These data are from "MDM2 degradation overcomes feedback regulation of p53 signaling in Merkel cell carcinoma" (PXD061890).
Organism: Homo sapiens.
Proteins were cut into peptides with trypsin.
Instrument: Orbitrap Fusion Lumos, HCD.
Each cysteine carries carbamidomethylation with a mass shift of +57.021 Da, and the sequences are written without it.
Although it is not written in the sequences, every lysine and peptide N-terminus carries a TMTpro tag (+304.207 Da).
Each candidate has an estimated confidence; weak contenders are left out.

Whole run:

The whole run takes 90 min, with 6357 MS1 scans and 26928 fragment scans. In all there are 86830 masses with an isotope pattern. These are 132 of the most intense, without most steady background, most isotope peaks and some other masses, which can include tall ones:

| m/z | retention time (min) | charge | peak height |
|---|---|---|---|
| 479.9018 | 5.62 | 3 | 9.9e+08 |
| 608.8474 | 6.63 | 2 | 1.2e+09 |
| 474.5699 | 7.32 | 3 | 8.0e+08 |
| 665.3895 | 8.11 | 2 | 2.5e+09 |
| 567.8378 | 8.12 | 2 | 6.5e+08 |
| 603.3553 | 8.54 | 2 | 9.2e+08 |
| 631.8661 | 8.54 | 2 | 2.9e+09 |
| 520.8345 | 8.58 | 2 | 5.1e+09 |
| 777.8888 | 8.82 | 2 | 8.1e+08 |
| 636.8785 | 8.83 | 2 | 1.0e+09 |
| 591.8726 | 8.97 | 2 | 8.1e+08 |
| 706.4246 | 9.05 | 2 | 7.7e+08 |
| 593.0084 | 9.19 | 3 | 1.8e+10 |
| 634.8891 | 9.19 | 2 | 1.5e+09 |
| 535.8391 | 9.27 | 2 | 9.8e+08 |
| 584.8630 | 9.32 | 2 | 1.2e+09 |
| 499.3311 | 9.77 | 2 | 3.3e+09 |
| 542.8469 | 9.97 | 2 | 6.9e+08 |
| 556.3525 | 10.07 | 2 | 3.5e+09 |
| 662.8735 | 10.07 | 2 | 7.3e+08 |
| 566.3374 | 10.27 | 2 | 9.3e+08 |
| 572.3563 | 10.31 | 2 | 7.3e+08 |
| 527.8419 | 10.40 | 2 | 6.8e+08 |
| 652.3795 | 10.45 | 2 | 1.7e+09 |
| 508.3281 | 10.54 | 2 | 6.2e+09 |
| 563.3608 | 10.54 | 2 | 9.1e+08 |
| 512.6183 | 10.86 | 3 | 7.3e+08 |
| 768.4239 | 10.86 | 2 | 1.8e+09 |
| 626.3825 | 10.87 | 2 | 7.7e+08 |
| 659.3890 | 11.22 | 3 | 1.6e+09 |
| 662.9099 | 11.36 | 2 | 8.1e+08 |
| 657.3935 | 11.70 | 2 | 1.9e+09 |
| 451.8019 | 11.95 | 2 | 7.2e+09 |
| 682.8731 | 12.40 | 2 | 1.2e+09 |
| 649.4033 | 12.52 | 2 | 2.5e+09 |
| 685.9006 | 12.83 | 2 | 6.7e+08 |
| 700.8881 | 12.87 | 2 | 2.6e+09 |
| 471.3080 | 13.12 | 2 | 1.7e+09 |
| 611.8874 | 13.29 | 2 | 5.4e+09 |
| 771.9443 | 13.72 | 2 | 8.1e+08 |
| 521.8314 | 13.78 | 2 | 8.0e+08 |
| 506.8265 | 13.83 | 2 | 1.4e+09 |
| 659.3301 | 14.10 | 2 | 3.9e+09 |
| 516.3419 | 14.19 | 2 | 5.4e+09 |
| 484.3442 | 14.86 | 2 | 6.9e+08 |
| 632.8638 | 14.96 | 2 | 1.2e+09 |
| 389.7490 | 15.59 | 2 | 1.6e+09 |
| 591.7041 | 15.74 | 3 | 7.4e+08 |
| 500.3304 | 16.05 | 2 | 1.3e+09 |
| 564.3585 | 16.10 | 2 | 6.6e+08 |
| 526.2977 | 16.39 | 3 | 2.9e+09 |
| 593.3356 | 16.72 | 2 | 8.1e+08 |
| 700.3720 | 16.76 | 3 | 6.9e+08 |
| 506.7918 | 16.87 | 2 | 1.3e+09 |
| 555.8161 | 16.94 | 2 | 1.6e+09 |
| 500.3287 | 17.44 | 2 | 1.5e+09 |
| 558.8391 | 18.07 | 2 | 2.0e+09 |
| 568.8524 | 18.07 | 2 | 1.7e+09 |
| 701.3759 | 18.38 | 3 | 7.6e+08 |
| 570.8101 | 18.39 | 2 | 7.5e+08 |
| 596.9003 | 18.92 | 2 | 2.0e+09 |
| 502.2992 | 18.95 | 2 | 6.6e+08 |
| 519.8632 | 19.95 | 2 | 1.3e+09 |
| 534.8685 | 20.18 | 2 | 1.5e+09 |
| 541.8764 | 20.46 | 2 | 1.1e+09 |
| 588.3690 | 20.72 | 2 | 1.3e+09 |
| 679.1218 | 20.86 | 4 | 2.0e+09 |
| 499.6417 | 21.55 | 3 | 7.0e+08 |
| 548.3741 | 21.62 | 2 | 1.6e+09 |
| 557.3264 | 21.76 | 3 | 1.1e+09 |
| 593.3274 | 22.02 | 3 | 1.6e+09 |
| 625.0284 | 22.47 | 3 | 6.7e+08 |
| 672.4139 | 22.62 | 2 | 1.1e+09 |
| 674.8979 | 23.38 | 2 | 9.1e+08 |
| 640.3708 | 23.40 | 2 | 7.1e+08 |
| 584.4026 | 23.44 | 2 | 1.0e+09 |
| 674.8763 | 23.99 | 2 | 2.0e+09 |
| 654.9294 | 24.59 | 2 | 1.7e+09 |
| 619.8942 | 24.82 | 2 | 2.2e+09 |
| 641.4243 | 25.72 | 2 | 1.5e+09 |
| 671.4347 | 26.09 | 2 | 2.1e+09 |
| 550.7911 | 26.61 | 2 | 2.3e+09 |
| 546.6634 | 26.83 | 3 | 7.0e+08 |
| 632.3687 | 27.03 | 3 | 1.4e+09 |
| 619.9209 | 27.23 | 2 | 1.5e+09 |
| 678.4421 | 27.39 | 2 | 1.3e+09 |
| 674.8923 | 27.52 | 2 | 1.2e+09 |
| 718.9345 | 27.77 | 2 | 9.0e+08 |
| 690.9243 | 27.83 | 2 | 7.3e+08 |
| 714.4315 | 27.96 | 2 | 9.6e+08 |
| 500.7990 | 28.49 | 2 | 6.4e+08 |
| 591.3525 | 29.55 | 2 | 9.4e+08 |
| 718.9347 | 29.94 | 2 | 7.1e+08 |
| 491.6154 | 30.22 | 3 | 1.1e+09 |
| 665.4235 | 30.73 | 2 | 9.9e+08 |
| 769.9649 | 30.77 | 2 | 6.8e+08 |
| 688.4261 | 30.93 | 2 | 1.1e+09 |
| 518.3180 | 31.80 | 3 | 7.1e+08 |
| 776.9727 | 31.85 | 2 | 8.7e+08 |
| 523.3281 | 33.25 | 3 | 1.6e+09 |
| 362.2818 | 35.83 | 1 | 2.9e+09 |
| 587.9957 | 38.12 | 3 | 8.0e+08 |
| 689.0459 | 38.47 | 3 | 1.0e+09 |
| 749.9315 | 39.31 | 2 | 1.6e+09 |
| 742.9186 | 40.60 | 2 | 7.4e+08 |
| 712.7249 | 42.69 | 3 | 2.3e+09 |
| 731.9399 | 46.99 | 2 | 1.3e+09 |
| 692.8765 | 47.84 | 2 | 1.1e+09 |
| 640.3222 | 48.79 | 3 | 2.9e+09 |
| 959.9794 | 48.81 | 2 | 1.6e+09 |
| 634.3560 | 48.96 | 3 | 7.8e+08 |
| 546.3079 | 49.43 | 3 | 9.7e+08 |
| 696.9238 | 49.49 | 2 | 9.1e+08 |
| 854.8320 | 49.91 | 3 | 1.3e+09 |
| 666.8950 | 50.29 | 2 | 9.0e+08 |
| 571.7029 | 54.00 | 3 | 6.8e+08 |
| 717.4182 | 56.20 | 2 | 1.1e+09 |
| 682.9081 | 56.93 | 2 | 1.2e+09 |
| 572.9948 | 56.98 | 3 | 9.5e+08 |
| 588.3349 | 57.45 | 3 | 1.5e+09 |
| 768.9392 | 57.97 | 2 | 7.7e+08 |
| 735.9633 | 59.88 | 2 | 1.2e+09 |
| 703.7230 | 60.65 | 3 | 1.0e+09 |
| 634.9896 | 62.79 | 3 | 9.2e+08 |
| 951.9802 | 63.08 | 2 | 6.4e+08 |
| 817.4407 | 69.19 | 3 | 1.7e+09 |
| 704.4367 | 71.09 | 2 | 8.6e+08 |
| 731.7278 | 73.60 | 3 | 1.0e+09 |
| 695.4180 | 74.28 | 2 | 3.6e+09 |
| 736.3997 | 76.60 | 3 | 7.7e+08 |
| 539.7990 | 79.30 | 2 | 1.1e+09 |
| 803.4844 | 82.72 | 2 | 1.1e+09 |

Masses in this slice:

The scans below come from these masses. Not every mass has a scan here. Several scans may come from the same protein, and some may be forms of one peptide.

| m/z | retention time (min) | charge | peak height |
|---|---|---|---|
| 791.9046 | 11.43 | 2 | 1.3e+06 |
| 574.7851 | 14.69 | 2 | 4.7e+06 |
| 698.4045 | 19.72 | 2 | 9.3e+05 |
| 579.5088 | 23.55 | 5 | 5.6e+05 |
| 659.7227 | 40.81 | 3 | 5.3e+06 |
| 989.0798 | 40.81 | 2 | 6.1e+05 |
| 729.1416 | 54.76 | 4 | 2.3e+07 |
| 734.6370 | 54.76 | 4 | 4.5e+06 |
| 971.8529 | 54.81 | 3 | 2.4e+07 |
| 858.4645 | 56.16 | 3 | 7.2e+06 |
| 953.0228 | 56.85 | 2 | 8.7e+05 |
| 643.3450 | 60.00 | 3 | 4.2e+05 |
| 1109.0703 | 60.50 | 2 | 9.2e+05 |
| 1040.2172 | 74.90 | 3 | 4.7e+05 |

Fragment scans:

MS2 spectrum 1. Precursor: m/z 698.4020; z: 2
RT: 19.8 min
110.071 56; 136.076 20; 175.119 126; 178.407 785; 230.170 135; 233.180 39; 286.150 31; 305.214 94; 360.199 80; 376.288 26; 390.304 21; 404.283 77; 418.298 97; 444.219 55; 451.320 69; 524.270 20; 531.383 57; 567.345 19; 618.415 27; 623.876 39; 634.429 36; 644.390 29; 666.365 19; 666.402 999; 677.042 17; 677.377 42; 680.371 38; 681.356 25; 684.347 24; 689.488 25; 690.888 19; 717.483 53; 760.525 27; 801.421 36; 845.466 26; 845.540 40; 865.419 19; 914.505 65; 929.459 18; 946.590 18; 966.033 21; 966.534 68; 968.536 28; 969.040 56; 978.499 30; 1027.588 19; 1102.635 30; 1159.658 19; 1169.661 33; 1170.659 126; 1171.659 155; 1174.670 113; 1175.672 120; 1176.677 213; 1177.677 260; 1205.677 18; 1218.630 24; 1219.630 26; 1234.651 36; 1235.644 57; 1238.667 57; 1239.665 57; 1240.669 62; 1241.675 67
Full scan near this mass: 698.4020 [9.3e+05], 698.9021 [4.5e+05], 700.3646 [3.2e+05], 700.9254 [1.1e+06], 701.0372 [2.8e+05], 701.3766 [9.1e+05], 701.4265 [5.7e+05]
Likeliest peptide: LISVQTM(ox)QR
Match confidence: 0.90
Close rivals: none
Protein: E3 ubiquitin-protein ligase TRIM33 (TRIM33, Q9UPN9)
Peak annotations:
175.119 → y_1
286.150 → y_2-NH3
305.214 → tag ion
390.304 → a_1
418.298 → b_1
531.383 → b_2
618.415 → b_3
666.402 → precursor-CH4SO²⁺
689.488 → a_4
717.483 → b_4
801.421 → y_7-CH4SO
845.540 → b_5
865.419 → y_7
914.505 → y_8-CH4SO
946.590 → b_6
978.499 → y_8

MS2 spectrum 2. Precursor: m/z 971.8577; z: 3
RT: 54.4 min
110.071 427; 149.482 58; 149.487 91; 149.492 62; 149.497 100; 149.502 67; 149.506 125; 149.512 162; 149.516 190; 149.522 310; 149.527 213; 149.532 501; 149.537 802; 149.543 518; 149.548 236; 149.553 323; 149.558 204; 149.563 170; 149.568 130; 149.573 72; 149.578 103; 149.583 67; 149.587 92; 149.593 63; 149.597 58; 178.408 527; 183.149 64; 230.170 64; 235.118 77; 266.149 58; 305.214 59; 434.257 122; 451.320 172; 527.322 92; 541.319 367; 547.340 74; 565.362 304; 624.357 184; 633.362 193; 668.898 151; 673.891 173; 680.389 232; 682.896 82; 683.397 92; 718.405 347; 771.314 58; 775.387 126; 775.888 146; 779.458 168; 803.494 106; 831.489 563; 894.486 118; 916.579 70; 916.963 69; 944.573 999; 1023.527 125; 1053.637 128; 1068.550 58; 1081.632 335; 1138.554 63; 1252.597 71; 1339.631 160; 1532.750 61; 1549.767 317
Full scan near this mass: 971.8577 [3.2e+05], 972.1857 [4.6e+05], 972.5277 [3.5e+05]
Likeliest peptide: EIGNLLHPSVPISNDEDVDNK
Match confidence: 0.99
Close rivals: none
Protein: Serine--tRNA ligase, cytoplasmic (SARS1, P49591)
Peak annotations:
110.071 → H immonium
235.118 → int HP
305.214 → tag ion
434.257 → b_1
451.320 → y_1
541.319 → b_7²⁺
547.340 → b_2
565.362 → y_2
624.357 → b_9-H2O²⁺
633.362 → b_9²⁺
673.891 → b_10-H2O²⁺
680.389 → y_3
682.896 → b_10²⁺
683.397 → b_10²⁺+i
718.405 → b_4
775.387 → y_11²⁺
775.888 → y_11²⁺+i
779.458 → y_4
803.494 → a_5
831.489 → b_5
894.486 → y_5
916.579 → a_6
916.963 → y_14²⁺
944.573 → b_6
1023.527 → y_6
1053.637 → a_7
1081.632 → b_7
1138.554 → y_7
1252.597 → y_8
1339.631 → y_9
1532.750 → y_11-NH3
1549.767 → y_11

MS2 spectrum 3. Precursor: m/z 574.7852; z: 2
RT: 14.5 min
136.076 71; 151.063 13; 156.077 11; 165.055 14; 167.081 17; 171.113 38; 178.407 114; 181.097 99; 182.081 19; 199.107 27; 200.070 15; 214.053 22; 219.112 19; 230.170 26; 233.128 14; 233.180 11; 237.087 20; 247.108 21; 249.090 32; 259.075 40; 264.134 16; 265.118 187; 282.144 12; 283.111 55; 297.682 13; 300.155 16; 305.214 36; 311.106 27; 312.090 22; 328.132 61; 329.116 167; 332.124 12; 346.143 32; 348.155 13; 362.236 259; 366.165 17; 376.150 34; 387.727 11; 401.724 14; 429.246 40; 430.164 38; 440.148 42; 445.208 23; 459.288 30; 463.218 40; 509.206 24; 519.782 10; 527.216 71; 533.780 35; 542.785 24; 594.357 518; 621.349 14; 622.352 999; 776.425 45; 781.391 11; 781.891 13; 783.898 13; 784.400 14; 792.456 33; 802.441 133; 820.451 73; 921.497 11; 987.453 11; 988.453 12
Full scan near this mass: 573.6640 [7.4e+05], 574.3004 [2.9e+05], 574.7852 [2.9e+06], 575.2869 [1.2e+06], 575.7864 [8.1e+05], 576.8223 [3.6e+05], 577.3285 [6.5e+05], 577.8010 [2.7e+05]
Likeliest peptide: GPYPTM(ox)Y
Match confidence: 0.99
Close rivals: none
Protein: Methylmalonyl-CoA mutase, mitochondrial (MMUT, P22033)
Peak annotations:
136.076 → Y immonium
171.113 → int PT-CO
181.097 → int PT-H2O
182.081 → y_1
199.107 → int PT
249.090 → int TM(ox)
265.118 → y_2-CH4SO
305.214 → tag ion
311.106 → y_2-H2O
328.132 → int PTM(ox)-H2O
329.116 → y_2
346.143 → int PTM(ox)
362.236 → b_1
366.165 → y_3-CH4SO
430.164 → y_3
459.288 → b_2
463.218 → y_4-CH4SO
509.206 → y_4-H2O
527.216 → y_4
542.785 → precursor-CH4SO²⁺
594.357 → a_3
622.352 → b_3
792.456 → a_5
802.441 → b_5-H2O
820.451 → b_5

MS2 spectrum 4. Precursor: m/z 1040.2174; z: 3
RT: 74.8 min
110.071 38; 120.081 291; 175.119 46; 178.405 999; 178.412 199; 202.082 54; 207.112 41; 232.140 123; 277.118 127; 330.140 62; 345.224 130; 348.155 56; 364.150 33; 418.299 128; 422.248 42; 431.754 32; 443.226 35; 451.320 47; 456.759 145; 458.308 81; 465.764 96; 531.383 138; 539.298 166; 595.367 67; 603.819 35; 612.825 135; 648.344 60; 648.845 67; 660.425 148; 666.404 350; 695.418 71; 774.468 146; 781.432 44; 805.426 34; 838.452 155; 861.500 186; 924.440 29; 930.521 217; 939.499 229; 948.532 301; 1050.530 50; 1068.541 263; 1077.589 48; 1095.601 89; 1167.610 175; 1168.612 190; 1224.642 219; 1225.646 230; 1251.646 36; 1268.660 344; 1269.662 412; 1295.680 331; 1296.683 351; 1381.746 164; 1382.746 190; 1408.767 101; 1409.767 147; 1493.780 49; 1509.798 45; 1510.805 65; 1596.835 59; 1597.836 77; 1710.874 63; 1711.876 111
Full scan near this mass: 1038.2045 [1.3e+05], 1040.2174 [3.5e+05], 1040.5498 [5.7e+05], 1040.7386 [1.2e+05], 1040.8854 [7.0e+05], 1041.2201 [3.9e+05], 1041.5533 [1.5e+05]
Likeliest peptide: LLENSSFEAINSQLTVETGDAHIIGR
Match confidence: 0.99
Close rivals: none
Protein: Repressor of RNA polymerase III transcription MAF1 homolog (MAF1, Q9H063)
Peak annotations:
110.071 → H immonium
120.081 → F immonium
175.119 → y_1
202.082 → int NS
232.140 → y_2
277.118 → int FE
330.140 → int NSQ
345.224 → y_3
348.155 → int FEA
364.150 → int SFE
418.299 → b_1
443.226 → int INSQ
458.308 → y_4
531.383 → b_2
595.367 → y_5
660.425 → b_3
666.404 → y_6
774.468 → b_4
781.432 → y_7
838.452 → y_8
861.500 → b_5
930.521 → b_6-H2O
939.499 → y_9
948.532 → b_6
1050.530 → y_10-H2O
1068.541 → y_10
1077.589 → b_7-H2O
1095.601 → b_7
1167.610 → y_11
1168.612 → y_11+i
1224.642 → b_8
1225.646 → b_8+i
1268.660 → y_12
1269.662 → y_12+i
1295.680 → b_9
1296.683 → b_9+i
1381.746 → y_13
1382.746 → y_13+i
1408.767 → b_10
1409.767 → b_10+i
1509.798 → y_14
1510.805 → y_14+i
1596.835 → y_15
1597.836 → y_15+i
1710.874 → y_16
1711.876 → y_16+i

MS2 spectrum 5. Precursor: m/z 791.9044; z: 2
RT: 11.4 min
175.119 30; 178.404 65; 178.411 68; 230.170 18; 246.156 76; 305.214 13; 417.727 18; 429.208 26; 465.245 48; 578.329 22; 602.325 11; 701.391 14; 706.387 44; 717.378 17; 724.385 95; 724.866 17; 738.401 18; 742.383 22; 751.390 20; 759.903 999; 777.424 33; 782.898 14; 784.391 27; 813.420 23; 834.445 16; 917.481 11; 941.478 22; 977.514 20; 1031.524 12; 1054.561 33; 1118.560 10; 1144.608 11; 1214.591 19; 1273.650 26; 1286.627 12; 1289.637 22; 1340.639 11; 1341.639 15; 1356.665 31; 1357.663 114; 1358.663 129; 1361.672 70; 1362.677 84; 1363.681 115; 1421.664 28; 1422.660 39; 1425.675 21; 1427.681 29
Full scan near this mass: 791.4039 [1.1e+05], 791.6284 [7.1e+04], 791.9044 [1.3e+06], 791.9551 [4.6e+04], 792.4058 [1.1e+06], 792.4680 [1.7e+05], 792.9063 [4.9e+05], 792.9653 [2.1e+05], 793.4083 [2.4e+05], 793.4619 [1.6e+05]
Likeliest peptide: CLQAGM(ox)NLEAR
Match confidence: 0.90
Close rivals: none
Protein: Glucocorticoid receptor (NR3C1, P04150)
Peak annotations:
175.119 → y_1
246.156 → y_2
305.214 → tag ion
465.245 → b_1
578.329 → b_2
602.325 → y_5
706.387 → b_3
742.383 → y_7-CH4SO
759.903 → precursor-CH4SO²⁺
777.424 → b_4
782.898 → precursor-H2O²⁺
813.420 → y_8-CH4SO
834.445 → b_5
917.481 → b_6-CH4SO
941.478 → y_9-CH4SO
1031.524 → b_7-CH4SO
1054.561 → y_10-CH4SO
1118.560 → y_10
1144.608 → b_8-CH4SO
1273.650 → b_9-CH4SO

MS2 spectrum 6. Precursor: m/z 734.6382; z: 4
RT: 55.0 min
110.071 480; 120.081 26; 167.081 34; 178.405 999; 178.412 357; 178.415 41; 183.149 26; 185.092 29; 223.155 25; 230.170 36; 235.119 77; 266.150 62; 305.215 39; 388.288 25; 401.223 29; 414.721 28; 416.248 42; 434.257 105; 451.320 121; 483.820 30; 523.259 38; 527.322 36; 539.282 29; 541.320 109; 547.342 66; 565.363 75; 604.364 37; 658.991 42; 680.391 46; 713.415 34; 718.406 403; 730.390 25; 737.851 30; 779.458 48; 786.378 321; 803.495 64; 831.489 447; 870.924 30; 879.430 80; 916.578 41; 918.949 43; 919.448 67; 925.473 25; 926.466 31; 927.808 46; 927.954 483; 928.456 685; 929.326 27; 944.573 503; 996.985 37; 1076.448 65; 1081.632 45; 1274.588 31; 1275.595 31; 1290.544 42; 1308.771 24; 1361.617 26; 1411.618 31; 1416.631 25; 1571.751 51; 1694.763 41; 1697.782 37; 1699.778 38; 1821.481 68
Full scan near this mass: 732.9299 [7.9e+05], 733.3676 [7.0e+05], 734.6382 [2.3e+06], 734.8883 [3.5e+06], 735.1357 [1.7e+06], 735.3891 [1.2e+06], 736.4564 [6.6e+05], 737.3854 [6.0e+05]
Against scan 2, the neutral mass is about 21.97 Da heavier. The peaks in common include scan 2's b_5, b_6, b_7, b_7²⁺, y_1, y_2, y_3 and y_4. Moved by the same mass, divided by the ion's charge: that scan's y_8 to 1274.588, y_9 to 1361.617, y_11 to 1571.751, y_11²⁺ to 786.378, y_14²⁺ to 927.954.
Likeliest peptide: EIGNLLHPSVPISNDEDVDNK with a sodium ion in place of a proton (+21.982 Da); the site is not settled
Match confidence: 0.90
Close rivals: none
Protein: Serine--tRNA ligase, cytoplasmic (SARS1, P49591)
Peak annotations:
110.071 → H immonium
167.081 → int PS-H2O
185.092 → int PS
235.119 → int HP
305.215 → tag ion
434.257 → b_1
451.320 → y_1
523.259 → y_6²⁺
541.320 → b_7²⁺
547.342 → b_2
565.363 → y_2
604.364 → b_3
680.391 → y_3
718.406 → b_4
737.851 → y_10²⁺
779.458 → y_4
786.378 → y_11²⁺
803.495 → a_5
831.489 → b_5
879.430 → y_13²⁺
916.578 → a_6
918.949 → y_14-H2O²⁺
919.448 → y_14-NH3²⁺
927.954 → y_14²⁺
928.456 → y_14²⁺+i
944.573 → b_6
1081.632 → b_7
1274.588 → y_8
1275.595 → y_8+i
1361.617 → y_9
1571.751 → y_11

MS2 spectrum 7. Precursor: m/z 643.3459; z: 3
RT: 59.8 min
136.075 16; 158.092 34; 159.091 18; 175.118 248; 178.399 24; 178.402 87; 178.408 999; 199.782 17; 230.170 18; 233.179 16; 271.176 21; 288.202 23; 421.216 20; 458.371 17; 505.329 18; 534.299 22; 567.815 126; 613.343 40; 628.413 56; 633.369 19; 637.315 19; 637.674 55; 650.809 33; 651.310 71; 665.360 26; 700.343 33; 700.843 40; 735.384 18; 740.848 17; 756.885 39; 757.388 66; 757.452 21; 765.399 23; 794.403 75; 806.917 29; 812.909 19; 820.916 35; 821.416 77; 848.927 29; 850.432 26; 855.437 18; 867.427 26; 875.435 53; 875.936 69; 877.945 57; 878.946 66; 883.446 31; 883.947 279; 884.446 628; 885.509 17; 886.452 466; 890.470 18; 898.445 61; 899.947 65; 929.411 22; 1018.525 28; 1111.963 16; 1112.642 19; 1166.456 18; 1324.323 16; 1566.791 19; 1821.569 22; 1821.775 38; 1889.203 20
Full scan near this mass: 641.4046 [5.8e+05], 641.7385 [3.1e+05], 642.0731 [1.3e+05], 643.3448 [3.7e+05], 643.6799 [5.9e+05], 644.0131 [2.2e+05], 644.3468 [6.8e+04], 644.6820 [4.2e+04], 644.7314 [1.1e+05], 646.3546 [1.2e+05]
Likeliest peptide: unidentified

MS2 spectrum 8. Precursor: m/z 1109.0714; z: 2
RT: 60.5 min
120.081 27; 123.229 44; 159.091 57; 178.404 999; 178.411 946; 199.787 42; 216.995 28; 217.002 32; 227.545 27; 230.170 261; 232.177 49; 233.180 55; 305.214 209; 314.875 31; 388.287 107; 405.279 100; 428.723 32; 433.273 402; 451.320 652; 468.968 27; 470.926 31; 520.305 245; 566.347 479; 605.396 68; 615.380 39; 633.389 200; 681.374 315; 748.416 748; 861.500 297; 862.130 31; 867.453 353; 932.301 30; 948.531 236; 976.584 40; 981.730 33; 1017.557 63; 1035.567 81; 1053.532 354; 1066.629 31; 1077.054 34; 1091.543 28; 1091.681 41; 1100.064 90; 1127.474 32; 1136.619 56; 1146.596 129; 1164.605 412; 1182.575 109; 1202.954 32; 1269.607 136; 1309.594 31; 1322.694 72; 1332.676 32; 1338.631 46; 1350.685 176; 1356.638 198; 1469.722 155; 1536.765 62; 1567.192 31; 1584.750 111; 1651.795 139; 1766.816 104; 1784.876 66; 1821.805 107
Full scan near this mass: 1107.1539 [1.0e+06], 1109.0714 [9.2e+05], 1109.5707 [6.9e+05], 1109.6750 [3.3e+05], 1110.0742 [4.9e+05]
Likeliest peptide: QSLDLSSEWWDDK
Match confidence: 0.99
Close rivals: none
Protein: Breast cancer metastasis-suppressor 1 (BRMS1, Q9HCU9)
Peak annotations:
159.091 → W immonium
305.214 → tag ion
405.279 → a_1
433.273 → b_1
451.320 → y_1
520.305 → b_2
566.347 → y_2
605.396 → a_3
615.380 → b_3-H2O
633.389 → b_3
681.374 → y_3
748.416 → b_4
861.500 → b_5
867.453 → y_4
948.531 → b_6
1017.557 → b_7-H2O
1035.567 → b_7
1053.532 → y_5
1100.064 → precursor-H2O²⁺
1136.619 → a_8
1146.596 → b_8-H2O
1164.605 → b_8
1182.575 → y_6
1269.607 → y_7
1322.694 → a_9
1332.676 → b_9-H2O
1338.631 → y_8-H2O
1350.685 → b_9
1356.638 → y_8
1469.722 → y_9
1536.765 → b_10
1584.750 → y_10
1651.795 → b_11
1766.816 → b_12
1784.876 → y_12

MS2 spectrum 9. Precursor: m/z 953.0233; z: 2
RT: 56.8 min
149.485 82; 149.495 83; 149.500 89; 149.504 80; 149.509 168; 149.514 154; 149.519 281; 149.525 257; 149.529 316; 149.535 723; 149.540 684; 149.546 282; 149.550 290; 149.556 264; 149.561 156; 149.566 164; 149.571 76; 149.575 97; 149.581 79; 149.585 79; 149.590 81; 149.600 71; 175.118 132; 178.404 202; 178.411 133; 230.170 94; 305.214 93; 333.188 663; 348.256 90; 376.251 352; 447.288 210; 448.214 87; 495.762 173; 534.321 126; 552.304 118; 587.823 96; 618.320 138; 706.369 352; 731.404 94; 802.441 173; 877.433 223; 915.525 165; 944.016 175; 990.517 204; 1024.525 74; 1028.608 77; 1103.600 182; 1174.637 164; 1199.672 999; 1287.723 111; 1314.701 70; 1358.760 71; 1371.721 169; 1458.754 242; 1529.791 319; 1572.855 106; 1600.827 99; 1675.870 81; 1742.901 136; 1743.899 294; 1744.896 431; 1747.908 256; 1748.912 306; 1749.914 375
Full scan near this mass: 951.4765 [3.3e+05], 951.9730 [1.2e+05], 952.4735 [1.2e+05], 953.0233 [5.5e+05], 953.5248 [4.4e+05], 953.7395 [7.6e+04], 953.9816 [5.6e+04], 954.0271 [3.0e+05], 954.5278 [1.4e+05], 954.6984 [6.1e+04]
Likeliest peptide: AASGDGNILALAVDASR
Match confidence: 0.99
Close rivals: none
Protein: Methylmalonyl-CoA mutase, mitochondrial (MMUT, P22033)
Peak annotations:
175.118 → y_1
305.214 → tag ion
333.188 → y_3
348.256 → a_1
376.251 → b_1
447.288 → b_2
448.214 → y_4
534.321 → b_3
618.320 → y_6
706.369 → b_5
731.404 → y_7
802.441 → y_8
877.433 → b_7
915.525 → y_9
944.016 → precursor-H2O²⁺
990.517 → b_8
1028.608 → y_10
1103.600 → b_9
1174.637 → b_10
1199.672 → y_12
1287.723 → b_11
1314.701 → y_13
1358.760 → b_12
1371.721 → y_14
1458.754 → y_15
1529.791 → y_16
1572.855 → b_14

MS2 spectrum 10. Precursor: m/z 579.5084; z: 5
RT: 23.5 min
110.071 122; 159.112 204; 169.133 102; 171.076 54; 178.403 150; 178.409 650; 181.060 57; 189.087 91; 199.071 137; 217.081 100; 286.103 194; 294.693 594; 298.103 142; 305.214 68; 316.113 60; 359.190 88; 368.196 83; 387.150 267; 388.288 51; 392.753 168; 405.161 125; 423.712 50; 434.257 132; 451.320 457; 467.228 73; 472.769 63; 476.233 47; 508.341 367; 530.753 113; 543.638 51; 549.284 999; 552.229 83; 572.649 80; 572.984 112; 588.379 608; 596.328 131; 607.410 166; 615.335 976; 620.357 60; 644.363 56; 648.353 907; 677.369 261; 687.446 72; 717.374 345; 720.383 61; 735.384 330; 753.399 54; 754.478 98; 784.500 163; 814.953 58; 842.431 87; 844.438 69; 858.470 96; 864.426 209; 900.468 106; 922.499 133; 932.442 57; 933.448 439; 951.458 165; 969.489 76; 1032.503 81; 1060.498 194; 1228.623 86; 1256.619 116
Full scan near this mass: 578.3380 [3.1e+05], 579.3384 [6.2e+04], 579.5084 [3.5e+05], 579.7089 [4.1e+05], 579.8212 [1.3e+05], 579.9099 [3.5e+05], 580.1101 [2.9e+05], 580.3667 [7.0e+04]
Likeliest peptide: EDVSESVGASGQRPVFCPVHK
Match confidence: 0.99
Close rivals: none
Protein: E3 ubiquitin-protein ligase TRIM33 (TRIM33, Q9UPN9)
Peak annotations:
110.071 → H immonium
189.087 → int SE-CO
199.071 → int SE-H2O
217.081 → int SE
294.693 → y_2²⁺
305.214 → tag ion
392.753 → y_4²⁺
405.161 → int FCP
434.257 → b_1
451.320 → y_1
472.769 → y_5²⁺
543.638 → y_11³⁺
549.284 → b_2
572.649 → y_12³⁺
572.984 → y_12³⁺+i
588.379 → y_2
596.328 → y_13³⁺
615.335 → y_14³⁺
620.357 → a_3
644.363 → y_8²⁺
648.353 → b_3
677.369 → y_16³⁺
687.446 → y_3
717.374 → b_4-H2O
720.383 → y_17³⁺
735.384 → b_4
784.500 → y_4
814.953 → y_11²⁺
858.470 → y_12²⁺
864.426 → b_5
922.499 → y_14²⁺
933.448 → b_6-H2O
951.458 → b_6

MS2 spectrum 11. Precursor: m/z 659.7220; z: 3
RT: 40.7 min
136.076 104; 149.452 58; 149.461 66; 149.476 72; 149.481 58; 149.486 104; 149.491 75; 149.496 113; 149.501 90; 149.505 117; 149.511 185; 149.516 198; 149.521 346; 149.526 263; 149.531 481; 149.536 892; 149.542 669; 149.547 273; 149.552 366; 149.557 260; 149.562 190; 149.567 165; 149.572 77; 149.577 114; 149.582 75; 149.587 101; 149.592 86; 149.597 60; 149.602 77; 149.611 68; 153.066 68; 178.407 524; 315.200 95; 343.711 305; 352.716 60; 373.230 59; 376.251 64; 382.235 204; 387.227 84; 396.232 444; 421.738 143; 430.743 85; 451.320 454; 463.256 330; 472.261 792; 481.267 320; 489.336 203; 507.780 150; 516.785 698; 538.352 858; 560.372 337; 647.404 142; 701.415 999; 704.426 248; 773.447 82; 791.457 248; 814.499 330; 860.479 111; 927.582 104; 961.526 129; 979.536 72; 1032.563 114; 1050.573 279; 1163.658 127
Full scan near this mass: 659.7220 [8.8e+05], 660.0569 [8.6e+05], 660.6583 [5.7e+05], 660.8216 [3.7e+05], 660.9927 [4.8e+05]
Likeliest peptide: AIASGSSTALLYSK
Match confidence: 0.99
Close rivals: none
Protein: E3 ubiquitin-protein ligase TRIM33 (TRIM33, Q9UPN9)
Peak annotations:
136.076 → Y immonium
376.251 → b_1
451.320 → y_1
489.336 → b_2
538.352 → y_2
560.372 → b_3
647.404 → b_4
701.415 → y_3
704.426 → b_5
773.447 → b_6-H2O
791.457 → b_6
814.499 → y_4
860.479 → b_7-H2O
927.582 → y_5
961.526 → b_8-H2O
979.536 → b_8
1032.563 → b_9-H2O
1050.573 → b_9
1163.658 → b_10

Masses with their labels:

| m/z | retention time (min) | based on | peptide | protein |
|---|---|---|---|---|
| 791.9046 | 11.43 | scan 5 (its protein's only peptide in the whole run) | CLQAGM(ox)NLEAR | NR3C1 (rests on one peptide) |
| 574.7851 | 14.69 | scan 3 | GPYPTM(ox)Y | MMUT |
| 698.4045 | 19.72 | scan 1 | LISVQTM(ox)QR | TRIM33 |
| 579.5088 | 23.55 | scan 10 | EDVSESVGASGQRPVFCPVHK | TRIM33 |
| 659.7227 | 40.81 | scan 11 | AIASGSSTALLYSK | TRIM33 |
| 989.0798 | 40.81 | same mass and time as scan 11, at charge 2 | AIASGSSTALLYSK | TRIM33 |
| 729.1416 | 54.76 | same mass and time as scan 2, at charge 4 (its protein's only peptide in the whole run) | EIGNLLHPSVPISNDEDVDNK | SARS1 (rests on one peptide) |
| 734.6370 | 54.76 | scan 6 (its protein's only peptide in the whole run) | EIGNLLHPSVPISNDEDVDNK and a sodium ion in place of a proton (+21.982 Da), position not fixed by the fragments | SARS1 (rests on one peptide) |
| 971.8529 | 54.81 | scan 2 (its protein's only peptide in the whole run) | EIGNLLHPSVPISNDEDVDNK | SARS1 (rests on one peptide) |
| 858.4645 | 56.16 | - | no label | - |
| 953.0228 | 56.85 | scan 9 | AASGDGNILALAVDASR | MMUT |
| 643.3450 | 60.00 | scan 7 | no label | - |
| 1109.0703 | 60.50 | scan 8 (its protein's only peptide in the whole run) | QSLDLSSEWWDDK | BRMS1 (rests on one peptide) |
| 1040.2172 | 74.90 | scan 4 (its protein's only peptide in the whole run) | LLENSSFEAINSQLTVETGDAHIIGR | MAF1 (rests on one peptide) |

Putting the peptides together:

- Scans 1, 10 and 11: 3 peptides of E3 ubiquitin-protein ligase TRIM33 (TRIM33, Q9UPN9). These scans cover residues 260-280, 419-432 and 569-577 of its 1127 residues.
- Scans 3 and 9: 2 peptides of Methylmalonyl-CoA mutase, mitochondrial (MMUT, P22033). These scans cover residues 94-100 and 541-557 of its 750 residues.